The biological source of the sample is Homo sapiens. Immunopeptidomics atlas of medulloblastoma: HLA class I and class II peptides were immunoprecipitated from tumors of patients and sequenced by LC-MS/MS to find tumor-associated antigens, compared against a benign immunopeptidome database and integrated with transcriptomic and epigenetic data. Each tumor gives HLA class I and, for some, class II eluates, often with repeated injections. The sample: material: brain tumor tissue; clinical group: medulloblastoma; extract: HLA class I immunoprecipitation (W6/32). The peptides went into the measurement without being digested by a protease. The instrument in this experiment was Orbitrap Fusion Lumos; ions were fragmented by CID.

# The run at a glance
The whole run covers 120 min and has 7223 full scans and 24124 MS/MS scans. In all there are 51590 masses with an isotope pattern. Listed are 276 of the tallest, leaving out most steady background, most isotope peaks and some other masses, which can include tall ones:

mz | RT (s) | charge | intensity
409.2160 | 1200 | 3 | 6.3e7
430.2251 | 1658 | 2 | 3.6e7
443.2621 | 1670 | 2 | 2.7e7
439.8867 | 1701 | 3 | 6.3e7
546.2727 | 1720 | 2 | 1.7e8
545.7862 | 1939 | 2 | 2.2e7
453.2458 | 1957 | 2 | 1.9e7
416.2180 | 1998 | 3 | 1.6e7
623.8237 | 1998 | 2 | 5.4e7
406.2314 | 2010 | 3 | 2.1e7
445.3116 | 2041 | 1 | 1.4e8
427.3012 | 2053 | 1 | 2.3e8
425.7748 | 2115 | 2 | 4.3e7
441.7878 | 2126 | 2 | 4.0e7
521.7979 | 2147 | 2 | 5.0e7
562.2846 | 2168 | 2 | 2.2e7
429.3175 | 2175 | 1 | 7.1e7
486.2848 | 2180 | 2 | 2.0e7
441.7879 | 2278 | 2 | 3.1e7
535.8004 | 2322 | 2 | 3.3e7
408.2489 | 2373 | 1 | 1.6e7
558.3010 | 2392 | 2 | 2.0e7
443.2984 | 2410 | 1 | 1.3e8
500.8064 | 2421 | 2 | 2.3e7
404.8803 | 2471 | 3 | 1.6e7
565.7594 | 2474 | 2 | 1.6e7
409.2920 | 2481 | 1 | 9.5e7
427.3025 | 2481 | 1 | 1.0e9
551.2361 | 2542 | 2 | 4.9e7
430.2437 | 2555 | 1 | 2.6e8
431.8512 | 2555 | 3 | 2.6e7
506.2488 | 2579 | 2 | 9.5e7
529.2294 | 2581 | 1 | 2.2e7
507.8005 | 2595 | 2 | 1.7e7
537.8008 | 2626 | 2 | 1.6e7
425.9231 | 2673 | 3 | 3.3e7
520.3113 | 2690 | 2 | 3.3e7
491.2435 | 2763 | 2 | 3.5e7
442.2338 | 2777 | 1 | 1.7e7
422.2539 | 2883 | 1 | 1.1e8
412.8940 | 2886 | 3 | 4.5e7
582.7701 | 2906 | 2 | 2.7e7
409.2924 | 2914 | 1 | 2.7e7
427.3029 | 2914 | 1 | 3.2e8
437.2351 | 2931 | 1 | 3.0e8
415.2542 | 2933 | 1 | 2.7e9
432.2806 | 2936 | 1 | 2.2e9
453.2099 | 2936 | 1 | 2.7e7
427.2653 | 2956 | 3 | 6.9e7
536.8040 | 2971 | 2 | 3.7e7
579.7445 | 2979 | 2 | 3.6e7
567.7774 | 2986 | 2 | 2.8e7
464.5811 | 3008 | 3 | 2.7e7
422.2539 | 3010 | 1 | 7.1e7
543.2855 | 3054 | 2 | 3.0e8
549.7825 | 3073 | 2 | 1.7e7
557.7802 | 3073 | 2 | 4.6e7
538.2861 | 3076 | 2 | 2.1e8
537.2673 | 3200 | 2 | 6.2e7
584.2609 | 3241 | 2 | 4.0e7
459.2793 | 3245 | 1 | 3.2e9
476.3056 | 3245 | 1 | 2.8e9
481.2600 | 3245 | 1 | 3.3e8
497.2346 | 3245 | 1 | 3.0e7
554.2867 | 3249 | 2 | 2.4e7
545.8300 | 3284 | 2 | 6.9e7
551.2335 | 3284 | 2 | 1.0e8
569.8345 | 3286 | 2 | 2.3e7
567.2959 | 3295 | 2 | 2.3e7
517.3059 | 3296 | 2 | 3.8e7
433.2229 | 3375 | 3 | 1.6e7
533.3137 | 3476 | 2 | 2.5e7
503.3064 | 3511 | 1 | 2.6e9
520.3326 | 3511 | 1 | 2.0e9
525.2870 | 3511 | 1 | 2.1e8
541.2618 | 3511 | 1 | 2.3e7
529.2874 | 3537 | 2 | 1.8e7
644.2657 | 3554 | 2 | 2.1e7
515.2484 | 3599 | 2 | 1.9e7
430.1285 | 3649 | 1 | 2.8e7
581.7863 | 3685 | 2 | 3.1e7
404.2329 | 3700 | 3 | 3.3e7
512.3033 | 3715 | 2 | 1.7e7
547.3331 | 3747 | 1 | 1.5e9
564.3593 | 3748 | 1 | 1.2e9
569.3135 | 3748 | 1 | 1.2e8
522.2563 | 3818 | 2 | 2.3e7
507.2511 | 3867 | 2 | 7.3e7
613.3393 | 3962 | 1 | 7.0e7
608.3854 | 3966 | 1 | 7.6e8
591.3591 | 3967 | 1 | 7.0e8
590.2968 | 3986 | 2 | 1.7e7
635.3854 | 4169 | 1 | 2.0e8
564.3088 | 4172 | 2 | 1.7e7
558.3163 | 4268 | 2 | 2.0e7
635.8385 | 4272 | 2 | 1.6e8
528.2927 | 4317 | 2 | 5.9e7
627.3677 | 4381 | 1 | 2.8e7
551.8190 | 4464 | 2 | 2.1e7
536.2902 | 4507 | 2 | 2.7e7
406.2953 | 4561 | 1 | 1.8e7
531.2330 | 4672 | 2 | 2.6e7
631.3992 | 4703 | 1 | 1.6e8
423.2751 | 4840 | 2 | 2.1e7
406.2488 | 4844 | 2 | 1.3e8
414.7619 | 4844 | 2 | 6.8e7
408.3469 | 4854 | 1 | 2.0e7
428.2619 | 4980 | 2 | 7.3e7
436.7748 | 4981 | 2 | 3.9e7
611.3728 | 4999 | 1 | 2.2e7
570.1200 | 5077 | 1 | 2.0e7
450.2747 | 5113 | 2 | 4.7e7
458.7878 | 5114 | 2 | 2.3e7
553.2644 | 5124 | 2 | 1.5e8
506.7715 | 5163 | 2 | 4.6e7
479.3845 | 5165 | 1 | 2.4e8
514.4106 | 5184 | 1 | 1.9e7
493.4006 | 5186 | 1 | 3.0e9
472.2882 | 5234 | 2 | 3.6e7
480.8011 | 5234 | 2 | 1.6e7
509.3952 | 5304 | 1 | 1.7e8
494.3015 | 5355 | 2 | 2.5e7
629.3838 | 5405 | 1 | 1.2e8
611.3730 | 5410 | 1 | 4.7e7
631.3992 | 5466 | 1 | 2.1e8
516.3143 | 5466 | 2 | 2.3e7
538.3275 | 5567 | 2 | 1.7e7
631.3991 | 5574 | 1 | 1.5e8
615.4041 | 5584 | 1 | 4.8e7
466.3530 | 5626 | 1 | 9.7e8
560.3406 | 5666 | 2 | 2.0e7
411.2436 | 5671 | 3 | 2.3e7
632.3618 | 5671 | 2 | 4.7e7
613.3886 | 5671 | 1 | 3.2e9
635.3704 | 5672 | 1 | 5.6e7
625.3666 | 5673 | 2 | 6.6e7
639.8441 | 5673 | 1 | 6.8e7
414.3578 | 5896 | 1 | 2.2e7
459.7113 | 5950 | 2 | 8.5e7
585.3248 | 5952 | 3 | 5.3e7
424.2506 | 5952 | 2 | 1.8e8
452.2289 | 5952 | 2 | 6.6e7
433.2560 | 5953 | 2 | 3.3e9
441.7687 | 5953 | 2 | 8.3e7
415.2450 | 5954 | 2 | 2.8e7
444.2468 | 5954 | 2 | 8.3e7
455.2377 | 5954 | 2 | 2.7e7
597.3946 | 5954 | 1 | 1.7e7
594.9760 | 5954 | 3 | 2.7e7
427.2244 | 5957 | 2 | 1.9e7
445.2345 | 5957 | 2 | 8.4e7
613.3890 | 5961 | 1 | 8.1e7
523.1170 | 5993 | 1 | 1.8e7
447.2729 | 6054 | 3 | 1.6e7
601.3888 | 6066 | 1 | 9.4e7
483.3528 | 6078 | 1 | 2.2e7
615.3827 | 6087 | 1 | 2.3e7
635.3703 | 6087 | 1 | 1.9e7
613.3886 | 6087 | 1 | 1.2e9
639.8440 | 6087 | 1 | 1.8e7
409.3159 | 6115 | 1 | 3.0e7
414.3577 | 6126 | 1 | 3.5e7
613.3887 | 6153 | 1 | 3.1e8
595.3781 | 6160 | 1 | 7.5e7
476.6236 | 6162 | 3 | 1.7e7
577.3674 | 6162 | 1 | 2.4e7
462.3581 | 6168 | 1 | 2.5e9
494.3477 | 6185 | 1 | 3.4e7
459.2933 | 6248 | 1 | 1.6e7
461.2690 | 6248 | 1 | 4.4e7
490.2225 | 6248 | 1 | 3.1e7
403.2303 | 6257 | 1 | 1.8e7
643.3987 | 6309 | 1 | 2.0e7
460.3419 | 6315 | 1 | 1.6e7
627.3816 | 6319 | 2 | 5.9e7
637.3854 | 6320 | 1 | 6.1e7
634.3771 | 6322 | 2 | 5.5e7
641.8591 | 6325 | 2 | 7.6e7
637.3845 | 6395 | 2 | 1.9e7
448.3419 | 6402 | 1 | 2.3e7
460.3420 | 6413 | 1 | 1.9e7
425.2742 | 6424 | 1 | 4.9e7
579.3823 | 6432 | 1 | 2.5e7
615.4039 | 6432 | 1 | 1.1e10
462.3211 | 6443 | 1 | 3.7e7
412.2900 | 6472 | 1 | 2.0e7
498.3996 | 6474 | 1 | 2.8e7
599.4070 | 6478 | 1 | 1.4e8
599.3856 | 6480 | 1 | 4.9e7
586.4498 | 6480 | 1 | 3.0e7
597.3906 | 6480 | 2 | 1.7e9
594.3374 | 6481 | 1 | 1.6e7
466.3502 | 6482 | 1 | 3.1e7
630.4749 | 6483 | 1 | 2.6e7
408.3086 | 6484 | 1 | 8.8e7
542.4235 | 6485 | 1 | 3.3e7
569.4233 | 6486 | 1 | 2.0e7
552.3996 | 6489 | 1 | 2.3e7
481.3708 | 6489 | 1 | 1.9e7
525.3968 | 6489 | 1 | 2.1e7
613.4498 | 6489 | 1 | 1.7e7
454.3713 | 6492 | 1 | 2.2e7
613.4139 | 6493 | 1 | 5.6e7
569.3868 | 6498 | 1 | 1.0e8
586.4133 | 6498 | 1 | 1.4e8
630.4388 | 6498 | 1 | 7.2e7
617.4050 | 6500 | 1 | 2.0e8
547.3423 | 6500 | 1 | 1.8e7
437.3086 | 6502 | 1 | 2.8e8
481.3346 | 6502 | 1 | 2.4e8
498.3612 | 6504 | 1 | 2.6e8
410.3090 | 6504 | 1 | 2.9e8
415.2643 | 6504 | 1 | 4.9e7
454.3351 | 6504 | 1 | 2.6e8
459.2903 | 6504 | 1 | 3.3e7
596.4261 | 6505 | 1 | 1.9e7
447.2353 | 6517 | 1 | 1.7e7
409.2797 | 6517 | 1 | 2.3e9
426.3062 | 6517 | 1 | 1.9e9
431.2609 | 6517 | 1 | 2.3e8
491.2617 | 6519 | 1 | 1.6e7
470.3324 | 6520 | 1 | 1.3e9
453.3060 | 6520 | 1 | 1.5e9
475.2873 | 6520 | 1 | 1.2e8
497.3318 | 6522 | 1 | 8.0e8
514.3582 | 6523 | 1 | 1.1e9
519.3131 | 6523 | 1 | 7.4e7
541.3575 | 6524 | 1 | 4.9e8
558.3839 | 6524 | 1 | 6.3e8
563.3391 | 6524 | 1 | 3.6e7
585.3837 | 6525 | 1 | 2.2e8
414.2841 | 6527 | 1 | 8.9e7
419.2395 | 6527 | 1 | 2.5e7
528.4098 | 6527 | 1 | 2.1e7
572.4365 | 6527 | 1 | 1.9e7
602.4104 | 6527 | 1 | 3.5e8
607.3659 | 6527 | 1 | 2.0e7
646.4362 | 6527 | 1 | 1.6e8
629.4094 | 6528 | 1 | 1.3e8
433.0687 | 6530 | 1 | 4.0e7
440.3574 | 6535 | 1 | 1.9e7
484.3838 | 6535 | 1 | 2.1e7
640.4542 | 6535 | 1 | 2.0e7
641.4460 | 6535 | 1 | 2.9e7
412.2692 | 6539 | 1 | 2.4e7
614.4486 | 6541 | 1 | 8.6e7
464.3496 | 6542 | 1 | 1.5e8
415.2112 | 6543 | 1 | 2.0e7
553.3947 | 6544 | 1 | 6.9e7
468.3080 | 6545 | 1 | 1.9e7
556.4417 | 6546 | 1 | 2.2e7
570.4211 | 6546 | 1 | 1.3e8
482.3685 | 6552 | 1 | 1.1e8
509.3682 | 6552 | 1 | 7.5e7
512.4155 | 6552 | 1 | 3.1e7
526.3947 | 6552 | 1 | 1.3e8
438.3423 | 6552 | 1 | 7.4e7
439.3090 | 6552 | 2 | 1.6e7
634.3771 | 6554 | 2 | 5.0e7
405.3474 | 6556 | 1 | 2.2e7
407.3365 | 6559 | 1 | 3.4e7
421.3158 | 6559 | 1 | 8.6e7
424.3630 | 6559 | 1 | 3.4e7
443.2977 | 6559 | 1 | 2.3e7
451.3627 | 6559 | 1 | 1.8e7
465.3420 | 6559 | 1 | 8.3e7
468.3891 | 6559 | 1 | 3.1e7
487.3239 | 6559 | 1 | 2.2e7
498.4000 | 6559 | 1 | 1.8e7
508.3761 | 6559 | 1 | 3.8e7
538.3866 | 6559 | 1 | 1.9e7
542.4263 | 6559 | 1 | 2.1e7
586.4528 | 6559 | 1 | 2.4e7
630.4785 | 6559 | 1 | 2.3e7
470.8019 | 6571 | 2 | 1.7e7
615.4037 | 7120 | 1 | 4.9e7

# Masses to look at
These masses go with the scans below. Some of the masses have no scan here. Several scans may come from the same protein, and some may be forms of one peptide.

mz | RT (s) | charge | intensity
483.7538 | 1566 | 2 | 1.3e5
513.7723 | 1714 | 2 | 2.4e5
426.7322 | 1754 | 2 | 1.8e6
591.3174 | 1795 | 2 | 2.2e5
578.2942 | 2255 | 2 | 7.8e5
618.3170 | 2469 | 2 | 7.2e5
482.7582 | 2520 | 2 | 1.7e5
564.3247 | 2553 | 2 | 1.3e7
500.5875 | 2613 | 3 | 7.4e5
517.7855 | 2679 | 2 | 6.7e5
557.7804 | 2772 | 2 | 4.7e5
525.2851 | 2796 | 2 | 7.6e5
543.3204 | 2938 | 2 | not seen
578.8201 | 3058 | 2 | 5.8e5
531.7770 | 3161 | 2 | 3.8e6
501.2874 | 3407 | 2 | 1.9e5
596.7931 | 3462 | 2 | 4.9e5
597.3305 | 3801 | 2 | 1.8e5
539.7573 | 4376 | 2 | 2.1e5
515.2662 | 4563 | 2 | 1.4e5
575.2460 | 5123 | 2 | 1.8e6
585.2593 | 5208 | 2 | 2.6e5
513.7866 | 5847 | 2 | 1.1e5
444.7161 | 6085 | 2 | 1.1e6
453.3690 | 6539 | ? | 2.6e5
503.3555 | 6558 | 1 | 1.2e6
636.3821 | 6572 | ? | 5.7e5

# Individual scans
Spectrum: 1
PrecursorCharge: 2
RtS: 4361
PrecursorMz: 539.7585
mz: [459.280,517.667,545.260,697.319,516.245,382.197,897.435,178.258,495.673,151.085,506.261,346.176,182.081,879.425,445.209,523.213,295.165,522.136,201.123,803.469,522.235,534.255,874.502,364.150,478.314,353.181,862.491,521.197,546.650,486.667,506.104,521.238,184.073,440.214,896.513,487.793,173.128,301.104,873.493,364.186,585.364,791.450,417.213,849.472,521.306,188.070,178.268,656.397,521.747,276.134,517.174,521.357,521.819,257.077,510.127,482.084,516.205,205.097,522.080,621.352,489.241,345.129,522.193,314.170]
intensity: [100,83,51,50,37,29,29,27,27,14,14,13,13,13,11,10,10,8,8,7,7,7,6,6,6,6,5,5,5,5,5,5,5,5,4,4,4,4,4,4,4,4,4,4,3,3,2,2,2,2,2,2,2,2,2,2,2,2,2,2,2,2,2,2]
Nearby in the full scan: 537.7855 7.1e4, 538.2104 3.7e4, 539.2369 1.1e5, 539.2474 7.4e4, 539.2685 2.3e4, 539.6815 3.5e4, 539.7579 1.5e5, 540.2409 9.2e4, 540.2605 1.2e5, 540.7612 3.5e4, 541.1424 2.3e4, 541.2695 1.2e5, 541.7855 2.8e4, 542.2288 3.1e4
Explained peaks: 182.08 is y1 +Y; 295.17 is y2 +I; 382.20 is y3 +S; 545.26 is y4 +Y; 364.15 is b3 +AEY; 534.26 is b5 +GL; 697.32 is b6 +Y; 897.44 is b8 +SI; 364.19 is y3-H2O; 516.25 is b5-H2O; 879.43 is b8-H2O; 506.26 is a5
Peptide call: AEYGLYSIY, probability 99%
From: Tumor necrosis factor ligand superfamily member 10 (TNFSF10, P50591)
Probably co-isolated: KETIIAFAW (2+), giving 205.10 is y1; 276.13 is y2; 585.36 is b5; 656.40 is b6; 803.47 is b7; 874.50 is b8

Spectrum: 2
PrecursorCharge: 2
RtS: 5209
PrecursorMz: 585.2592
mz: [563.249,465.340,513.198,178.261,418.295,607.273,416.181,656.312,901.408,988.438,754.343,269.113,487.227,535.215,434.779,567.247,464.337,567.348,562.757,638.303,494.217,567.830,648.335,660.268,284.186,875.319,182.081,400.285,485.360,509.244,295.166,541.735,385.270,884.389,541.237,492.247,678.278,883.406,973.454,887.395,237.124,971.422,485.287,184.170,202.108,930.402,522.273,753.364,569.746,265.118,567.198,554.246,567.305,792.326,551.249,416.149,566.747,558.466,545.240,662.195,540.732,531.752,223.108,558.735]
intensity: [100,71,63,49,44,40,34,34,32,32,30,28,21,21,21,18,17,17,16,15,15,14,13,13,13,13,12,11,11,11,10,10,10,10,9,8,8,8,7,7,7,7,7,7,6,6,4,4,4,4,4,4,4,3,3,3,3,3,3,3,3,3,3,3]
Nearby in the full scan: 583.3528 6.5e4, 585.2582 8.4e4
Explained peaks: 182.08 is y1 +Y; 269.11 is y2 +S; 416.18 is y3 +F; 563.25 is y4 +F; 678.28 is y5 +D; 792.33 is y6 +N; 265.12 is b2 +TY; 492.25 is b4 +LN; 607.27 is b5 +D; 754.34 is b6 +F; 901.41 is b7 +F; 988.44 is b8 +S; 545.24 is y4-H2O; 660.27 is y5-H2O; 887.40 is y7-H2O; 883.41 is b7-H2O; 884.39 is b7-NH3; 971.42 is b8-NH3; 237.12 is a2
Peptide call: TYLNDFFSY, probability 99%
From: Muskelin (MKLN1, Q9UL63)

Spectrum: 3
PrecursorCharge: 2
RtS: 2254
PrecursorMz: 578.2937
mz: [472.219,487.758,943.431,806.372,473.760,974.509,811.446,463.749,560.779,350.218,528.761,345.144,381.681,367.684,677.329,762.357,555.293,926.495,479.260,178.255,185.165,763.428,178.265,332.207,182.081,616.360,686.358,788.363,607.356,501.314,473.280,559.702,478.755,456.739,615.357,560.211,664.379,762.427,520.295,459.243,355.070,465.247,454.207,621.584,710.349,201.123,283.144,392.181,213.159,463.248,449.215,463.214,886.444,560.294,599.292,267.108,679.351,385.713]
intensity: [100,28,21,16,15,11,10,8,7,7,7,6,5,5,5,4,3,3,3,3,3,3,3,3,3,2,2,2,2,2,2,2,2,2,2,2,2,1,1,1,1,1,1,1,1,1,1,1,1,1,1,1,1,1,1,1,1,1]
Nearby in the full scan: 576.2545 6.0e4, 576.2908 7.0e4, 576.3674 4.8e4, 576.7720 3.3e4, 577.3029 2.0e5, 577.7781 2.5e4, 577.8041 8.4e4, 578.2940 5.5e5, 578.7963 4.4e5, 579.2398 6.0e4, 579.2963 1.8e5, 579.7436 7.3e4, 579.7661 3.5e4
Explained peaks: 182.08 is y1 +Y; 345.14 is y2 +Y; 677.33 is y5 +KGF; 806.37 is y6 +E; 943.43 is y7 +H; 472.22 is y7^2; 528.76 is y8^2 +I; 213.16 is b2 +VI; 350.22 is b3 +H; 479.26 is b4 +E; 607.36 is b5 +K; 664.38 is b6 +G; 811.45 is b7 +F; 974.51 is b8 +Y; 487.76 is b8^2; 788.36 is y6-H2O; 463.21 is y7-H2O^2; 332.21 is b3-H2O; 478.76 is b8-H2O^2; 185.17 is a2; 267.11 is int. HE
Peptide call: VIHEKGFYY, probability 99%
From: Tumor necrosis factor ligand superfamily member 10 (TNFSF10, P50591)
Probably co-isolated: DIYFNPKTR (2+), giving 392.18 is b3; 501.31 is y4; 615.36 is y5; 762.43 is y6

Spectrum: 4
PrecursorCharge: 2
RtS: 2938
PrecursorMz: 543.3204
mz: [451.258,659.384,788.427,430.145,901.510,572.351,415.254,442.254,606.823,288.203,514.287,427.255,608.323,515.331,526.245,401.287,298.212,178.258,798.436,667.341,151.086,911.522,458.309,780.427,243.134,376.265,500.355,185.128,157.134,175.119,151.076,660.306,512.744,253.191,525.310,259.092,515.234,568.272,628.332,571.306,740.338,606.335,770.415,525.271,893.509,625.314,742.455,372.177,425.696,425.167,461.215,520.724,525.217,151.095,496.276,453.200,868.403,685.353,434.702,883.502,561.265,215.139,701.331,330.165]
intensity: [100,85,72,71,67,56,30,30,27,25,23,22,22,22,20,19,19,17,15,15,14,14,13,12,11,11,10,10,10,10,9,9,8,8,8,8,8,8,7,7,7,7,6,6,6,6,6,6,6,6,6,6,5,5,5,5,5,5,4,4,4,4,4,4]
Explained peaks: 175.12 is y1 +R; 288.20 is y2 +L; 401.29 is y3 +I; 458.31 is y4 +G; 515.33 is y5 +G; 572.35 is y6 +G; 659.38 is y7 +S; 788.43 is y8 +E; 901.51 is y9 +I; 451.26 is y9^2; 185.13 is b2 +AI; 298.21 is b3 +I; 427.26 is b4 +E; 514.29 is b5 +S; 571.31 is b6 +G; 628.33 is b7 +G; 685.35 is b8 +G; 798.44 is b9 +I; 911.52 is b10 +L; 770.42 is y8-H2O; 883.50 is y9-H2O; 442.25 is y9-H2O^2; 496.28 is b5-H2O; 667.34 is b8-H2O; 780.43 is b9-H2O; 893.51 is b10-H2O; 157.13 is a2; 215.14 is int. IE-CO; 243.13 is int. IE; 330.17 is int. IES
Peptide call: AIIESGGGILR, probability 99%
From: Adenomatous polyposis coli protein 2 (APC2, O95996) (or a close relative)

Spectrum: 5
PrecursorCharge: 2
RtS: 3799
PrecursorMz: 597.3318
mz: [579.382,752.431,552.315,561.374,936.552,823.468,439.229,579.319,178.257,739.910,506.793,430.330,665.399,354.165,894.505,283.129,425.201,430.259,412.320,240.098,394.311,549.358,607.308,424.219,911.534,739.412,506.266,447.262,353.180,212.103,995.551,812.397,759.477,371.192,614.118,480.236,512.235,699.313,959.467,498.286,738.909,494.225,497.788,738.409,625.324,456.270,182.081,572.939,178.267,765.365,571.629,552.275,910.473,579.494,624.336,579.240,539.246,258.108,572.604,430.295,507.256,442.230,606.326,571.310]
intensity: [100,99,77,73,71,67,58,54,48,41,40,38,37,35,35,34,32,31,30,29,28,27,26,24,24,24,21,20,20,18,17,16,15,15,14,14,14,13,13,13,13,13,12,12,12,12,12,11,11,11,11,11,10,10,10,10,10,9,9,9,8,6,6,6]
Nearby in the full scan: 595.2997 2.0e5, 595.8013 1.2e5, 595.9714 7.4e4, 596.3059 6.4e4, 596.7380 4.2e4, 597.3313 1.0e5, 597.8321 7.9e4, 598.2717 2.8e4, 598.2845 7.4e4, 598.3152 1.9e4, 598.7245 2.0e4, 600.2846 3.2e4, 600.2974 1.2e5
Explained peaks: 182.08 is y1 +Y; 283.13 is y2 +T; 439.23 is y3 +R; 552.32 is y4 +L; 665.40 is y5 +L; 752.43 is y6 +S; 823.47 is y7 +A; 936.55 is y8 +L; 258.11 is b2 +QE; 371.19 is b3 +L; 442.23 is b4 +A; 911.53 is b8; 456.27 is b8^2; 506.79 is b9^2 +T; 240.10 is b2-H2O; 353.18 is b3-H2O; 354.17 is b3-NH3; 424.22 is b4-H2O; 425.20 is b4-NH3; 512.24 is b5-NH3; 624.34 is b6-H2O; 625.32 is b6-NH3; 738.41 is b7-NH3; 894.51 is b8-NH3; 447.26 is b8-H2O^2; 995.55 is b9-NH3; 497.79 is b9-H2O^2; 498.29 is b9-H2O^2+i
Peptide call: QELASLLRTY, probability 99%
From: Pre-B-cell leukemia transcription factor-interacting protein 1 (PBXIP1, Q96AQ6)

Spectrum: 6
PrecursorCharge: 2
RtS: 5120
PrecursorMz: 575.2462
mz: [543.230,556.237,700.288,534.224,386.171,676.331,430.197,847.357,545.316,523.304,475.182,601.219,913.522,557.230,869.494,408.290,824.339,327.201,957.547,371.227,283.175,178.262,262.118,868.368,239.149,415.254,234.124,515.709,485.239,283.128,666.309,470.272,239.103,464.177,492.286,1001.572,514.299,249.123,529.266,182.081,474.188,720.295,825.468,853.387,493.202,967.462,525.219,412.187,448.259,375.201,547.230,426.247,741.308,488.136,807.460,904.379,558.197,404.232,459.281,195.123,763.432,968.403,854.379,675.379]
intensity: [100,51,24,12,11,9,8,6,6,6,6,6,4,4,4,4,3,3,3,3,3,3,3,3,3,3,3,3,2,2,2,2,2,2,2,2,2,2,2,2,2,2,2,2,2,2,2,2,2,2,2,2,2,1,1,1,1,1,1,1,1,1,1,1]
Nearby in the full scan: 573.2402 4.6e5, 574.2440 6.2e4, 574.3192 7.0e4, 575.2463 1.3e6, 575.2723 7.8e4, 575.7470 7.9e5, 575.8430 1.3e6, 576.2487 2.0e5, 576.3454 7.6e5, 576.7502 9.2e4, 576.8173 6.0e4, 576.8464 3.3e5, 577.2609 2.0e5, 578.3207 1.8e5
Explained peaks: 182.08 is y1 +Y; 741.31 is y6; 262.12 is b2 +NF; 853.39 is b7; 234.12 is a2
Peptide call: NFFPEAFDY, probability 70%
From: Smoothelin (SMTN, P53814), if the peptide is right

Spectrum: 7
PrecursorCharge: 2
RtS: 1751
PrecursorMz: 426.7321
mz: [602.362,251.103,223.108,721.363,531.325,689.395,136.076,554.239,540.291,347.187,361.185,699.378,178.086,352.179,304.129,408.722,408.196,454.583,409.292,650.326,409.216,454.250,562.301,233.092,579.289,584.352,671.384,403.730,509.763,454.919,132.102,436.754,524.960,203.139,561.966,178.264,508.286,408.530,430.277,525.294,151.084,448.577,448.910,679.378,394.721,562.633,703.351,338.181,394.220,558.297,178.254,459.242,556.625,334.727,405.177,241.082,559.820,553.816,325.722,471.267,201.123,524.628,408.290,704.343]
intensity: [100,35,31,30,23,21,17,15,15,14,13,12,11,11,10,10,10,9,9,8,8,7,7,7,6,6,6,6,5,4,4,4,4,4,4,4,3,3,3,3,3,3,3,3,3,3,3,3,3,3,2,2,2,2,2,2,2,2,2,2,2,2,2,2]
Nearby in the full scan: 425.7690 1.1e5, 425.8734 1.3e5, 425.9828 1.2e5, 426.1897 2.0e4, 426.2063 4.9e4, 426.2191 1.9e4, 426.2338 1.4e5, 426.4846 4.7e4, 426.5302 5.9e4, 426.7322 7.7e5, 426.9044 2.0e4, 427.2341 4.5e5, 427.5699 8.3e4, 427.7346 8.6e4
Explained peaks: 132.10 is y1 +L; 203.14 is y2 +A; 430.28 is y4 +RA; 531.33 is y5 +T; 602.36 is y6 +A; 689.40 is y7 +S; 251.10 is b2 +YS; 579.29 is b5 +ATR; 650.33 is b6 +A; 721.36 is b7 +A; 361.19 is b7^2; 584.35 is y6-H2O; 671.38 is y7-H2O; 233.09 is b2-H2O; 304.13 is b3-H2O; 405.18 is b4-H2O; 703.35 is b7-H2O; 352.18 is b7-H2O^2; 223.11 is a2; 136.08 is immonium Y
Peptide call: YSATRAAL, probability 99%
From: Nesprin-3 (SYNE3, Q6ZMZ3)

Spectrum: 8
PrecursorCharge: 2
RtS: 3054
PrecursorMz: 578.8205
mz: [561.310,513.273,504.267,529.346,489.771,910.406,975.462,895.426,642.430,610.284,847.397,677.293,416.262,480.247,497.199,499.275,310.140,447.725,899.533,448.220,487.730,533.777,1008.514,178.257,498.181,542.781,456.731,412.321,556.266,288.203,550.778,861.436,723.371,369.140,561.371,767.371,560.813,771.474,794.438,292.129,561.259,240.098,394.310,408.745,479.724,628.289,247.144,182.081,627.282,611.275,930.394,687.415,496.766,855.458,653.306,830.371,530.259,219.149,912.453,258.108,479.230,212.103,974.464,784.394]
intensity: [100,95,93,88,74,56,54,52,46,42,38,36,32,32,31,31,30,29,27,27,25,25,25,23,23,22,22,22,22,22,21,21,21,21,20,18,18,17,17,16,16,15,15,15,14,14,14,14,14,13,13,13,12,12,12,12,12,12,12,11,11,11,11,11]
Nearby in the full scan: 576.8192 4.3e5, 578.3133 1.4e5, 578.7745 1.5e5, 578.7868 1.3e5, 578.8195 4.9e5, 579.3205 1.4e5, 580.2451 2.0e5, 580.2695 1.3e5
Explained peaks: 529.35 is y4; 642.43 is y5 +L; 771.47 is y6 +E; 899.53 is y7 +Q; 258.11 is b2 +QE; 628.29 is b5 +QEL; 784.39 is b6 +R; 912.45 is b7 +Q; 456.73 is b7^2; 513.27 is b8^2 +L; 240.10 is b2-H2O; 369.14 is b3-NH3; 497.20 is b4-H2O; 498.18 is b4-NH3; 610.28 is b5-H2O; 767.37 is b6-NH3; 895.43 is b7-NH3; 447.73 is b7-H2O^2; 448.22 is b7-NH3^2; 1008.51 is b8-NH3; 504.27 is b8-H2O^2
Peptide call: QEQELRQLL, probability 90%
From: Histone deacetylase 7 (HDAC7, Q8WUI4)

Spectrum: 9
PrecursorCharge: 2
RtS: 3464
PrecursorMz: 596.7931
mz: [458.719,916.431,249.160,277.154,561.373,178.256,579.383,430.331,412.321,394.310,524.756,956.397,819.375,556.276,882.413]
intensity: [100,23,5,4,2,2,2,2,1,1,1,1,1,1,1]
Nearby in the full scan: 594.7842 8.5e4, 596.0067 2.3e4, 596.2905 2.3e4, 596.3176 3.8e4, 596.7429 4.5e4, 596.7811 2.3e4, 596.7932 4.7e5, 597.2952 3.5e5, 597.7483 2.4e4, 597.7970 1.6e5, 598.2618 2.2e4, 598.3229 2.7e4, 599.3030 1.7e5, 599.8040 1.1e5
Explained peaks: 819.38 is y6; 916.43 is y7 +P; 458.72 is y7^2; 277.15 is b2 +LY; 249.16 is a2
Peptide call: LYPGYNFRY, probability 90%
From: P2X purinoceptor 7 (P2RX7, Q99572)

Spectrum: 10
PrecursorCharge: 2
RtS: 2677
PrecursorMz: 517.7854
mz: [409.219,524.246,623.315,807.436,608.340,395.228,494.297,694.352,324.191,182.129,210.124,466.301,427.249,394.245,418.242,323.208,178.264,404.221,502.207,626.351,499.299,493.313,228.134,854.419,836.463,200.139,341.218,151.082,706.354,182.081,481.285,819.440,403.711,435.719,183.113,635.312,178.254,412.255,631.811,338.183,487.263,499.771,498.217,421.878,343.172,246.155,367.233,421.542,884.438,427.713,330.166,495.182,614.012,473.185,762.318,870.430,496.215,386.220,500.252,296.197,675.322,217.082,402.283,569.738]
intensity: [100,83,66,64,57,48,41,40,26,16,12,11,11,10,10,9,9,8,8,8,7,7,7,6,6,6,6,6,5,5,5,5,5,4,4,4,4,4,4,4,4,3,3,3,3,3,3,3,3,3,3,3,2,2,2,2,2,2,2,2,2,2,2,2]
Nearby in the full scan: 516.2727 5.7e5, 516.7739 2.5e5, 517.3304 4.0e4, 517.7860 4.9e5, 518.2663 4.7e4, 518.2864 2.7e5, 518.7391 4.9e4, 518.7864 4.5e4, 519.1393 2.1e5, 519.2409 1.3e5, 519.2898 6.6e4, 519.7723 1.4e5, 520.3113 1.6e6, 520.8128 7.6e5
Explained peaks: 182.08 is y1 +Y; 338.18 is y2 +R; 409.22 is y3 +A; 524.25 is y4 +D; 623.32 is y5 +V; 694.35 is y6 +A; 807.44 is y7 +L; 404.22 is y7^2; 228.13 is b2 +QV; 341.22 is b3 +L; 412.26 is b4 +A; 626.35 is b6 +VD; 427.25 is b8^2 +AR; 210.12 is b2-H2O; 323.21 is b3-H2O; 324.19 is b3-NH3; 394.25 is b4-H2O; 395.23 is b4-NH3; 493.31 is b5-H2O; 494.30 is b5-NH3; 608.34 is b6-H2O; 836.46 is b8-NH3; 418.24 is b8-H2O^2; 200.14 is a2; 343.17 is int. DAR
Peptide call: QVLAVDARY, probability 99%
From: WD repeat-containing protein 13 (WDR13, Q9H1Z4)

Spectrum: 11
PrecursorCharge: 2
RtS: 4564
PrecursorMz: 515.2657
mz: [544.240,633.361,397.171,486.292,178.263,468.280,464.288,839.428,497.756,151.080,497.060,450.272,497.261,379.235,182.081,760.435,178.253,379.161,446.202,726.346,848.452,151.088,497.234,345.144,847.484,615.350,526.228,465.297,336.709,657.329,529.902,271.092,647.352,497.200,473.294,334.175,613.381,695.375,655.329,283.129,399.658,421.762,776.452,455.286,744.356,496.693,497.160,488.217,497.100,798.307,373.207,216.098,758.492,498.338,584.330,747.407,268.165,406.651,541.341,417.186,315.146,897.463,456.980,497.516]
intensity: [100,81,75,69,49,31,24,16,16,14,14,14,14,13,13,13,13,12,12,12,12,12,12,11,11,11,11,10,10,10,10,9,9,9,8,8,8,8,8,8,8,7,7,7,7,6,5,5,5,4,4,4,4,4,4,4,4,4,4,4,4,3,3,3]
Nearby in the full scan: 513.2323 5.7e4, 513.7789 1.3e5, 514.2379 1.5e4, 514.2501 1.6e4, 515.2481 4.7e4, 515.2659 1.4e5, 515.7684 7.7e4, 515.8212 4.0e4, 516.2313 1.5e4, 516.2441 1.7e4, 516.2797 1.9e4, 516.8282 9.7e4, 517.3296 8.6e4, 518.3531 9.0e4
Explained peaks: 182.08 is y1 +Y; 283.13 is y2 +T; 397.17 is y3 +N; 544.24 is y4 +F; 657.33 is y5 +L; 744.36 is y6 +S; 373.21 is b4; 486.29 is b5 +L; 633.36 is b6 +F; 747.41 is b7 +N; 848.45 is b8 +T; 379.16 is y3-H2O; 526.23 is y4-H2O; 726.35 is y6-H2O; 839.43 is y7-H2O; 268.17 is b3-H2O; 468.28 is b5-H2O; 615.35 is b6-H2O; 216.10 is int. NT
Peptide call: ATLSLFNTY, probability 99%
From: Protein PRRC2C (PRRC2C, Q9Y520)

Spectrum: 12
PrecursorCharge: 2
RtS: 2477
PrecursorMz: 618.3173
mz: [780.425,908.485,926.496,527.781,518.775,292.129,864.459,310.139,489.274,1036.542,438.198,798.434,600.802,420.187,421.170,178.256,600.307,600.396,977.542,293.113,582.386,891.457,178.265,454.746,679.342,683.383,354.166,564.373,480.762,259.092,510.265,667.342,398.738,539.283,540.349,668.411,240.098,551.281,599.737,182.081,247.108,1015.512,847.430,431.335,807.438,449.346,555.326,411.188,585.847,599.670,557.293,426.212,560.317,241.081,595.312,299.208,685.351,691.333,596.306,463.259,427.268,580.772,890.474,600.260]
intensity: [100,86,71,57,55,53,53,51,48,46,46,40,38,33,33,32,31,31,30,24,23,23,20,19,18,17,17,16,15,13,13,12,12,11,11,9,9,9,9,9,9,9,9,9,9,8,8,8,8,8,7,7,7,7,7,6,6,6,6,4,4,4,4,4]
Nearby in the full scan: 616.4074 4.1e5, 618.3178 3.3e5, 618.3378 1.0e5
Explained peaks: 182.08 is y1 +Y; 310.14 is y2 +Q; 438.20 is y3 +Q; 551.28 is y4 +I; 679.34 is y5 +Q; 807.44 is y6 +K; 864.46 is y7 +G; 977.54 is y8 +L; 489.27 is y8^2; 259.09 is b2 +EE; 557.29 is b5 +LGK; 685.35 is b6 +Q; 798.43 is b7 +I; 926.50 is b8 +Q; 527.78 is b9^2 +Q; 292.13 is y2-H2O; 293.11 is y2-NH3; 420.19 is y3-H2O; 421.17 is y3-NH3; 847.43 is y7-NH3; 480.76 is y8-NH3^2; 241.08 is b2-H2O; 354.17 is b3-H2O; 411.19 is b4-H2O; 539.28 is b5-H2O; 667.34 is b6-H2O; 780.43 is b7-H2O; 908.49 is b8-H2O; 454.75 is b8-H2O^2; 1036.54 is b9-H2O; 518.78 is b9-H2O^2; 299.21 is int. LGK; 427.27 is int. LGKQ
Peptide call: EELGKQIQQY, probability 99%
From: Heat shock 70 kDa protein 4 (HSPA4, P34932)

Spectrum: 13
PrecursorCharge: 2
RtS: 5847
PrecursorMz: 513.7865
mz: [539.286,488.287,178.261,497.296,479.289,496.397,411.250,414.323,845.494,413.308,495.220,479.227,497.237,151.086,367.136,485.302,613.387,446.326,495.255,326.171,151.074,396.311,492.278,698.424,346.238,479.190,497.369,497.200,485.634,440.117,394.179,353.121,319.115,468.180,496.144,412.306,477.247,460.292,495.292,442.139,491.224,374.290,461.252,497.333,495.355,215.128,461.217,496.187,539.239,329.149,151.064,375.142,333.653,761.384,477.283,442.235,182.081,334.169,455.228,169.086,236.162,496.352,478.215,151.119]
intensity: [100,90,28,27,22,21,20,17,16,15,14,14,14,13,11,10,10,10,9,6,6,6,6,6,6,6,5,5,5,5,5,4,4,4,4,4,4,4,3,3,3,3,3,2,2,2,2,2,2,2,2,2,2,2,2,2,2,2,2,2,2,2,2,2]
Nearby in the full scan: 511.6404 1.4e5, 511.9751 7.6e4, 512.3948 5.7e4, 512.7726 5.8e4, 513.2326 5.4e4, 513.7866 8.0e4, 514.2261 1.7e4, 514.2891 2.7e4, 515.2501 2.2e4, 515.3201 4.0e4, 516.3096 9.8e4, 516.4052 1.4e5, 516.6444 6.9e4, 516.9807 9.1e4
Explained peaks: 182.08 is y1 +Y; 329.15 is y2 +F; 442.24 is y3 +L; 539.29 is y4 +P; 488.29 is b5; 698.42 is b7 +PL; 845.49 is b8 +F; 460.29 is a5
Peptide call: IFGGIPLFY, probability 95%
From: Sodium-dependent serotonin transporter (SLC6A4, P31645)

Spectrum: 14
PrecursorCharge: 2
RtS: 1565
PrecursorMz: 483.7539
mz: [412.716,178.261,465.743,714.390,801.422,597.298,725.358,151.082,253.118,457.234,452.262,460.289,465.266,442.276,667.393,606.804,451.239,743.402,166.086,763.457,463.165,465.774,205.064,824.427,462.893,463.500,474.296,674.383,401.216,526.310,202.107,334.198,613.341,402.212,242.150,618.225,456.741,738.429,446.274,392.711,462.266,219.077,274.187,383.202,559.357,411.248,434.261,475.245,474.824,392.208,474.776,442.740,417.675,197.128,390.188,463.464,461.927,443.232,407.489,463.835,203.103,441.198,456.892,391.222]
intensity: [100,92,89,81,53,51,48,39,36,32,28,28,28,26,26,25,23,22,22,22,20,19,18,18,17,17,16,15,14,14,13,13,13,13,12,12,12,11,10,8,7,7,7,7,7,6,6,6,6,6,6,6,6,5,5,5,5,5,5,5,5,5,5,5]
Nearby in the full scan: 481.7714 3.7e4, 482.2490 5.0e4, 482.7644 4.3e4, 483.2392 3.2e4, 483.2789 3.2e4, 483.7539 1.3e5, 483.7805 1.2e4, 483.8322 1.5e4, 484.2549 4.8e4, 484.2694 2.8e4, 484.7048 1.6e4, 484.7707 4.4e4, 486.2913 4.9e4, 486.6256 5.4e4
Explained peaks: 166.09 is y1 +F; 253.12 is y2 +S; 441.20 is y4 +ST; 597.30 is y5 +R; 725.36 is y6 +Q; 824.43 is y7 +V; 412.72 is y7^2; 242.15 is b3 +AAV; 526.31 is b5 +QR; 613.34 is b6 +S; 714.39 is b7 +T; 801.42 is b8 +S; 401.22 is b8^2; 392.21 is b8-H2O^2; 475.25 is prec-NH3^2
Peptide call: AAVQRSTSF, probability 99%
From: Smoothelin (SMTN, P53814)

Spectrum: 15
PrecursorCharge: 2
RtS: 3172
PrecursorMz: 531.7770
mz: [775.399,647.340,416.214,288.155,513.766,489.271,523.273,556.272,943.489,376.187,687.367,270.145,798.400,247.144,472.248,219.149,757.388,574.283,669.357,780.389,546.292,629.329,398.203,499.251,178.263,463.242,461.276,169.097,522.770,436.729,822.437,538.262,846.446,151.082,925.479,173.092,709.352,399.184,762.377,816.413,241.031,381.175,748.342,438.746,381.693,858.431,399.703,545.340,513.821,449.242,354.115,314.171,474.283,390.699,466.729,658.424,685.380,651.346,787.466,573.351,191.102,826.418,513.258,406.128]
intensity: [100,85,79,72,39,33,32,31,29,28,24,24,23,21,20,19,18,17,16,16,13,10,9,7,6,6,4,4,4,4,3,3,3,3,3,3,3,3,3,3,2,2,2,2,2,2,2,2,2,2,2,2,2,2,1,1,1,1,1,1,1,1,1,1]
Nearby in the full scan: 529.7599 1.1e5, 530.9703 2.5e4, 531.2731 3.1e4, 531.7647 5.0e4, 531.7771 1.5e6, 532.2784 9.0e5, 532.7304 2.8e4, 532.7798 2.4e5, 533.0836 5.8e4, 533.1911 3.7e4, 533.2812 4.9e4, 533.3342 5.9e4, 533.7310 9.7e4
Explained peaks: 191.10 is y2 +AT; 288.16 is y3 +P; 416.21 is y4 +Q; 574.28 is y6 +GT; 687.37 is y7 +L; 816.41 is y8 +E; 247.14 is b2 +FV; 376.19 is b3 +E; 489.27 is b4 +L; 546.29 is b5 +G; 647.34 is b6 +T; 775.40 is b7 +Q; 943.49 is b9 +PA; 173.09 is y2-H2O; 270.15 is y3-H2O; 398.20 is y4-H2O; 399.18 is y4-NH3; 499.25 is y5-H2O; 556.27 is y6-H2O; 669.36 is y7-H2O; 798.40 is y8-H2O; 629.33 is b6-H2O; 757.39 is b7-H2O; 925.48 is b9-H2O; 219.15 is a2; 461.28 is a4; 522.77 is prec-H2O^2; 169.10 is int. PA
Peptide call: FVELGTQPAT, probability 99%
From: Apolipoprotein A-II (APOA2, P02652)

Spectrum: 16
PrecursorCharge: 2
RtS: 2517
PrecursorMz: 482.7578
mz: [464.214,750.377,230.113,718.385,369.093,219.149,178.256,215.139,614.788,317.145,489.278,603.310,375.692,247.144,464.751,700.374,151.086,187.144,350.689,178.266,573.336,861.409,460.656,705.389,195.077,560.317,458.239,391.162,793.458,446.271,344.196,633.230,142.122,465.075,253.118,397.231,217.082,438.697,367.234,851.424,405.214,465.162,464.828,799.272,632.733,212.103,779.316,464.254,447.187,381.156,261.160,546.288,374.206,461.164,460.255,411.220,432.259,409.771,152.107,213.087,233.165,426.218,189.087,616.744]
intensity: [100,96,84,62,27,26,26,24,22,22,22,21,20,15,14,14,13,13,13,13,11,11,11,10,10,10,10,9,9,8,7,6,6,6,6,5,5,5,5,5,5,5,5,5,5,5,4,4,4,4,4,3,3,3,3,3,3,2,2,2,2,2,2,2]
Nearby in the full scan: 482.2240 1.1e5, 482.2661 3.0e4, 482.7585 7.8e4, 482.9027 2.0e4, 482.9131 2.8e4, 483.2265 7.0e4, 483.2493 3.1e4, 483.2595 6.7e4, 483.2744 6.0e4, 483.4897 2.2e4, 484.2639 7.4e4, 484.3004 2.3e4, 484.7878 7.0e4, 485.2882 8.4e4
Explained peaks: 546.29 is y5; 603.31 is y6 +G; 750.38 is y7 +F; 375.69 is y7^2; 851.42 is y8 +T; 426.22 is y8^2; 215.14 is b2 +LT; 344.20 is b3-H2O; 187.14 is a2
Peptide call: LTFGDVANK, probability 99%
From: Adenomatous polyposis coli protein 2 (APC2, O95996) (or a close relative)

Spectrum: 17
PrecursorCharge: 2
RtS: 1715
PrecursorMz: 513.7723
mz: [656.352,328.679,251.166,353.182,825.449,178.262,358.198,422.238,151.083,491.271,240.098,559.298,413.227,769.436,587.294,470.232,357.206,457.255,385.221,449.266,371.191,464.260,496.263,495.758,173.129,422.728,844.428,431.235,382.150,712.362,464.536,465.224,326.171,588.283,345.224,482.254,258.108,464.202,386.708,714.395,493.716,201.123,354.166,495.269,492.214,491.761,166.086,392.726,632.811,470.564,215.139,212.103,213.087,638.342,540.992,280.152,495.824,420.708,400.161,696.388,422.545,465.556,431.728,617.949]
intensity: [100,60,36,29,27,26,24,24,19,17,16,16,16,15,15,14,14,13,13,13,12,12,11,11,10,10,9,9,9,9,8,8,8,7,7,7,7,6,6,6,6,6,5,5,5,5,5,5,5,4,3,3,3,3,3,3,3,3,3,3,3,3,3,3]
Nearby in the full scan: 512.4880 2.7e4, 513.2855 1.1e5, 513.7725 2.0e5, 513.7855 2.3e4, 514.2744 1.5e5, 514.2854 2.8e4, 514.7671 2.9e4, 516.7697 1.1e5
Explained peaks: 166.09 is y1 +F; 422.24 is y4 +KGA; 559.30 is y5 +H; 280.15 is y5^2; 656.35 is y6 +P; 328.68 is y6^2; 769.44 is y7 +I; 385.22 is y7^2; 258.11 is b2 +QE; 371.19 is b3 +I; 431.24 is b8^2; 240.10 is b2-H2O; 353.18 is b3-H2O; 354.17 is b3-NH3; 587.29 is b5-H2O; 588.28 is b5-NH3; 358.20 is b6-H2O^2; 386.71 is b7-H2O^2; 844.43 is b8-NH3; 491.27 is int. PHKGA
Peptide call: QEIPHKGAF, probability 99%
From: Serine/threonine-protein phosphatase 6 catalytic subunit (PPP6C, O00743)

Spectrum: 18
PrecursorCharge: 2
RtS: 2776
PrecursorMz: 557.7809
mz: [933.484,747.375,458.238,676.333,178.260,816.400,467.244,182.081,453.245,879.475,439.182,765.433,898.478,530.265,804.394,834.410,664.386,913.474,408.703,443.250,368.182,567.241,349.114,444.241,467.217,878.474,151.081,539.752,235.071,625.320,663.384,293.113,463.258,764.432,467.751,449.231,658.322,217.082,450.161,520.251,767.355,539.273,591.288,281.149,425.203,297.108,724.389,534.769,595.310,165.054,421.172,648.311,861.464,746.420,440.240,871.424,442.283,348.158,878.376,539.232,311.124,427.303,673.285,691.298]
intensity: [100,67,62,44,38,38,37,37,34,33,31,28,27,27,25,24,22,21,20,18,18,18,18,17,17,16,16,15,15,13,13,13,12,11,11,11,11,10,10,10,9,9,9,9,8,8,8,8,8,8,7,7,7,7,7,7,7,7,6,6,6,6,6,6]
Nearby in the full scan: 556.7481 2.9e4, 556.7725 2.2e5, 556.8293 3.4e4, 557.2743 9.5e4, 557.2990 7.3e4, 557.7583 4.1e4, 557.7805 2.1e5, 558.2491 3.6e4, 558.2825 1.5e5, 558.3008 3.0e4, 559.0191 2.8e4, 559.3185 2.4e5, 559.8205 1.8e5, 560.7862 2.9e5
Explained peaks: 182.08 is y1 +Y; 281.15 is y2 +V; 368.18 is y3 +S; 595.31 is y6 +AGV; 898.48 is y8 +FR; 217.08 is b2 +SE; 520.25 is b4 +FR; 591.29 is b5 +A; 648.31 is b6 +G; 747.38 is b7 +V; 834.41 is b8 +S; 933.48 is b9 +V; 816.40 is b8-H2O; 408.70 is b8-H2O^2; 458.24 is b9-H2O^2
Peptide call: SEFRAGVSVY, probability 99%
From: Carboxymethylenebutenolidase homolog (CMBL, Q96DG6)

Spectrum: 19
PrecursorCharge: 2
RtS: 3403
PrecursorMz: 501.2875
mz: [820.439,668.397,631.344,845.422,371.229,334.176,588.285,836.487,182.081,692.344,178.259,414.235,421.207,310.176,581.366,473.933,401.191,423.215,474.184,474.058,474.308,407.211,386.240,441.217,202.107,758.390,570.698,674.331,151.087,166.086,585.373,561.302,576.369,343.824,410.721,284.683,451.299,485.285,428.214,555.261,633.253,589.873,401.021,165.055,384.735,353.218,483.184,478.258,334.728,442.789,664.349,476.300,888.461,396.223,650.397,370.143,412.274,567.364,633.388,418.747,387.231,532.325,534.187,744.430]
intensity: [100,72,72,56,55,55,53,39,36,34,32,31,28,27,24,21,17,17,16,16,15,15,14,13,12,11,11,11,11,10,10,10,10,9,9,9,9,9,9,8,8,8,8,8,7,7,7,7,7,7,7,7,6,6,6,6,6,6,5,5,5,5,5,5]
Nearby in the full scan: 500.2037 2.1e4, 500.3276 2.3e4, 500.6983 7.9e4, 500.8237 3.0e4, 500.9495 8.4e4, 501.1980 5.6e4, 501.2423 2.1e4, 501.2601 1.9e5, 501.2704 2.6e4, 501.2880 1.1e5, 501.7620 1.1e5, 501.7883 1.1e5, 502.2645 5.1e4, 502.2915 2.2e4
Explained peaks: 166.09 is y1 +F; 334.18 is y3 +PA; 421.21 is y4 +S; 631.34 is y6 +PL; 744.43 is y7 +L; 371.23 is b3 +KEL; 581.37 is b5 +PL; 668.40 is b6 +S; 836.49 is b8 +PA; 418.75 is b8^2; 353.22 is b3-H2O
Peptide call: KELPLSPAF, probability 99%
From: Pre-B-cell leukemia transcription factor-interacting protein 1 (PBXIP1, Q96AQ6)
Probably co-isolated: GVSGIFMKY (2+), giving 182.08 is y1; 310.18 is y2; 414.24 is b5; 441.22 is y3; 561.30 is b6; 588.29 is y4; 692.34 is b7; 758.39 is y6; 820.44 is b8; 845.42 is y7

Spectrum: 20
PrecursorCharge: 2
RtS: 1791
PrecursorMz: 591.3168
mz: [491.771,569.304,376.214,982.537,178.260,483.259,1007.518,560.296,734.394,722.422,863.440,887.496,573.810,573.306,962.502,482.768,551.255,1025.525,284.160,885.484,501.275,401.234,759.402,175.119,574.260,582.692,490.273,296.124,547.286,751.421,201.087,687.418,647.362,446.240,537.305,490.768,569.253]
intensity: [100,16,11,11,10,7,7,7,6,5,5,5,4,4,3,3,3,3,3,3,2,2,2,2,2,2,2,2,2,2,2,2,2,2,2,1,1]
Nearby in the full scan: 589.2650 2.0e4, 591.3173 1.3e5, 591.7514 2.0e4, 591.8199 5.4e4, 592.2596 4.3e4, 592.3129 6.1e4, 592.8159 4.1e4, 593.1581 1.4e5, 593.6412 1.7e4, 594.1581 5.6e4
Explained peaks: 175.12 is y1 +R; 751.42 is y6; 376.21 is y6^2; 490.27 is y8^2 +VE; 1007.52 is b9; 647.36 is y5-NH3; 734.39 is y6-NH3; 863.44 is y7-NH3; 962.50 is y8-NH3; 284.16 is b3-H2O
Peptide call: TTVESSFVRR, probability 90%
From: Smoothelin (SMTN, P53814)

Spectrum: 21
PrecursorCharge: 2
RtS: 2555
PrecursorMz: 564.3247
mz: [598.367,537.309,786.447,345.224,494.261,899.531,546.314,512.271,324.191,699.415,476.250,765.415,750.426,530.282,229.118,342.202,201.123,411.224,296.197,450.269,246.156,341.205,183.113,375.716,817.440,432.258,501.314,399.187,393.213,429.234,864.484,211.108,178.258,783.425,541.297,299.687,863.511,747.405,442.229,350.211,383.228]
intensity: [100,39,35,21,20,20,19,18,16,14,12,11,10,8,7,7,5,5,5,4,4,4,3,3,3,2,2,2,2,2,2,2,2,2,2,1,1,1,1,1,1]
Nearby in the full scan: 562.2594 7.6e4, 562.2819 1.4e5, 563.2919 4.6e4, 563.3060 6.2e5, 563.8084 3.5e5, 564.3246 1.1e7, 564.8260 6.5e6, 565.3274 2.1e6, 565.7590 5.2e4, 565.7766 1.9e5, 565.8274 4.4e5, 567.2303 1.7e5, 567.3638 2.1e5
Explained peaks: 246.16 is y2 +AR; 345.22 is y3 +V; 501.31 is y5 +GV; 598.37 is y6 +P; 299.69 is y6^2; 699.42 is y7 +T; 350.21 is y7^2; 786.45 is y8 +S; 899.53 is y9 +I; 450.27 is y9^2; 229.12 is b2 +EV; 342.20 is b3 +I; 429.23 is b4 +S; 530.28 is b5 +T; 783.43 is b8 +PGV; 341.21 is y7-H2O^2; 211.11 is b2-H2O; 324.19 is b3-H2O; 411.22 is b4-H2O; 512.27 is b5-H2O; 765.42 is b8-H2O; 864.48 is b9-H2O; 201.12 is a2
Peptide call: EVISTPGVVAR, probability 99%
From: Importin subunit alpha-5 (KPNA1, P52294)

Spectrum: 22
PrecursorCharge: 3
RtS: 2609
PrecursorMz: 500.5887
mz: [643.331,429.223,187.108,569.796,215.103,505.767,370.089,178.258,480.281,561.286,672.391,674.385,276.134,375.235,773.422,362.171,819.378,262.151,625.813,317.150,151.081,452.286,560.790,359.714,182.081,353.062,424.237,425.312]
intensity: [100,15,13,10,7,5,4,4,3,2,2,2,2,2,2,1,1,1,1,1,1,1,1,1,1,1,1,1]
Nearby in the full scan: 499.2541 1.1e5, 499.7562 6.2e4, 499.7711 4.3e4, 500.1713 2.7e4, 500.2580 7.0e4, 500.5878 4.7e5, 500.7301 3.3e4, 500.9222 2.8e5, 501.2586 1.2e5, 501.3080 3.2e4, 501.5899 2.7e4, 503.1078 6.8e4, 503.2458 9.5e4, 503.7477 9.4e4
Explained peaks: 375.24 is y3 +VTR; 359.71 is y6^2 +TNK; 424.24 is y7^2 +E; 505.77 is y8^2 +Y; 569.80 is y9^2 +Q; 643.33 is y10^2 +F; 429.22 is y10^3; 215.10 is b2 +DV; 362.17 is b3 +F; 560.79 is y9-H2O^2; 561.29 is y9-NH3^2; 187.11 is a2; 276.13 is int. FQ
Peptide call: DVFQYETNKVTR, probability 99%
From: P2X purinoceptor 7 (P2RX7, Q99572)

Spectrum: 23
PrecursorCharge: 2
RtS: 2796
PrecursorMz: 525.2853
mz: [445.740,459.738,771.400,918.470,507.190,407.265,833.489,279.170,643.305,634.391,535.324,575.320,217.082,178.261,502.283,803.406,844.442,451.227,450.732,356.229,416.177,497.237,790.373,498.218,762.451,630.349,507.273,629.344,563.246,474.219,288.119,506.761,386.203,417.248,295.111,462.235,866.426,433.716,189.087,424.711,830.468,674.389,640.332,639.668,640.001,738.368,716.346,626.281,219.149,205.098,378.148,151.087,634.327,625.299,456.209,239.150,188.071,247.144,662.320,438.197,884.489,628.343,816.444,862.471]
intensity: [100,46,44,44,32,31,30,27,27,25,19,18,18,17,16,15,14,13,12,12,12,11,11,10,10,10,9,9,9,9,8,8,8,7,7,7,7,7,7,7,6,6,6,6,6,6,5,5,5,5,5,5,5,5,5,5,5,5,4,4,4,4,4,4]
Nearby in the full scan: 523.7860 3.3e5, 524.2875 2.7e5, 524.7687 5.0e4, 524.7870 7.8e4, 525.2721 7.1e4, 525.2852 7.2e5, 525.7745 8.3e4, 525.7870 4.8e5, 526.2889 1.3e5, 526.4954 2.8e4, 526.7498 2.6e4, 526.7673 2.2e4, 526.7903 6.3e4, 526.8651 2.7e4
Explained peaks: 279.17 is y2 +FL; 407.27 is y3 +K; 535.32 is y4 +Q; 634.39 is y5 +V; 762.45 is y6 +Q; 833.49 is y7 +A; 417.25 is y7^2; 217.08 is b2 +SE; 288.12 is b3 +A; 416.18 is b4 +Q; 643.31 is b6 +VQ; 771.40 is b7 +K; 386.20 is b7^2; 918.47 is b8 +F; 459.74 is b8^2; 497.24 is b5-H2O; 498.22 is b5-NH3; 625.30 is b6-H2O; 626.28 is b6-NH3; 450.73 is b8-H2O^2; 451.23 is b8-NH3^2; 189.09 is a2; 356.23 is int. VQK
Peptide call: SEAQVQKFL, probability 99%
From: Protein PRRC2C (PRRC2C, Q9Y520)

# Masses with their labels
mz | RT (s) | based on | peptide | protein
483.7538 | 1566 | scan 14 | AAVQRSTSF | SMTN
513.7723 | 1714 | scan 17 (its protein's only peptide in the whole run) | QEIPHKGAF | PPP6C (rests on one peptide)
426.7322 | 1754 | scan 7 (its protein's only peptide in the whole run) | YSATRAAL | SYNE3 (rests on one peptide)
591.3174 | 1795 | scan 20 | TTVESSFVRR | SMTN
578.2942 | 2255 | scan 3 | VIHEKGFYY | TNFSF10
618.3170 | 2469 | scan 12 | EELGKQIQQY | HSPA4
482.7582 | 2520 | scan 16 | LTFGDVANK | APC2 (or a close relative)
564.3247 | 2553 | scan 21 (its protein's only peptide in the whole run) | EVISTPGVVAR | KPNA1 (rests on one peptide)
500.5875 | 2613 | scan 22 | DVFQYETNKVTR | P2RX7
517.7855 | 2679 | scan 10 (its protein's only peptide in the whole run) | QVLAVDARY | WDR13 (rests on one peptide)
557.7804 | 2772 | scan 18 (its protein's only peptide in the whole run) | SEFRAGVSVY | CMBL (rests on one peptide)
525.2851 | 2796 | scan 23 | SEAQVQKFL | PRRC2C
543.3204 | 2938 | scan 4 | AIIESGGGILR | APC2 (or a close relative)
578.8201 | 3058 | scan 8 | QEQELRQLL | HDAC7
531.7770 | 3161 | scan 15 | FVELGTQPAT | APOA2
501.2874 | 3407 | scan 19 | KELPLSPAF | PBXIP1
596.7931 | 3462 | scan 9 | LYPGYNFRY | P2RX7
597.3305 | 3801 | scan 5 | QELASLLRTY | PBXIP1
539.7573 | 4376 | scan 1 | AEYGLYSIY | TNFSF10
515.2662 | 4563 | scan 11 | ATLSLFNTY | PRRC2C
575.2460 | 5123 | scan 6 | NFFPEAFDY (uncertain) | SMTN, if the peptide is right
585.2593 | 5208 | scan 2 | TYLNDFFSY | MKLN1
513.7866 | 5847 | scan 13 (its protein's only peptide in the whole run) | IFGGIPLFY | SLC6A4 (rests on one peptide)
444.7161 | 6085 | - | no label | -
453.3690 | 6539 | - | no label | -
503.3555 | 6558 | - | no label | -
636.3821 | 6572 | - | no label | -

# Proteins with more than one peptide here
- Scans 1 and 3: 2 peptides of Tumor necrosis factor ligand superfamily member 10 (TNFSF10, P50591). These scans cover residues 175-183 and 235-243 of its 281 residues.
- Scans 4 and 16: 2 peptides of Adenomatous polyposis coli protein 2 (APC2, O95996). These scans cover residues 473-481 and 595-605 of its 2303 residues. Each could also come from a close relative.
- Scans 5 and 19: 2 peptides of Pre-B-cell leukemia transcription factor-interacting protein 1 (PBXIP1, Q96AQ6). These scans cover residues 613-622 and 634-642 of its 731 residues.
- Scans 9 and 22: 2 peptides of P2X purinoceptor 7 (P2RX7, Q99572). These scans cover residues 9-20 and 287-295 of its 595 residues.
- Scans 11 and 23: 2 peptides of Protein PRRC2C (PRRC2C, Q9Y520). These scans cover residues 18-26 and 867-875 of its 2896 residues.
- Scans 14 and 20: 2 peptides of Smoothelin (SMTN, P53814). These scans cover residues 685-694 and 785-793 of its 917 residues. Scan 6 may belong here too.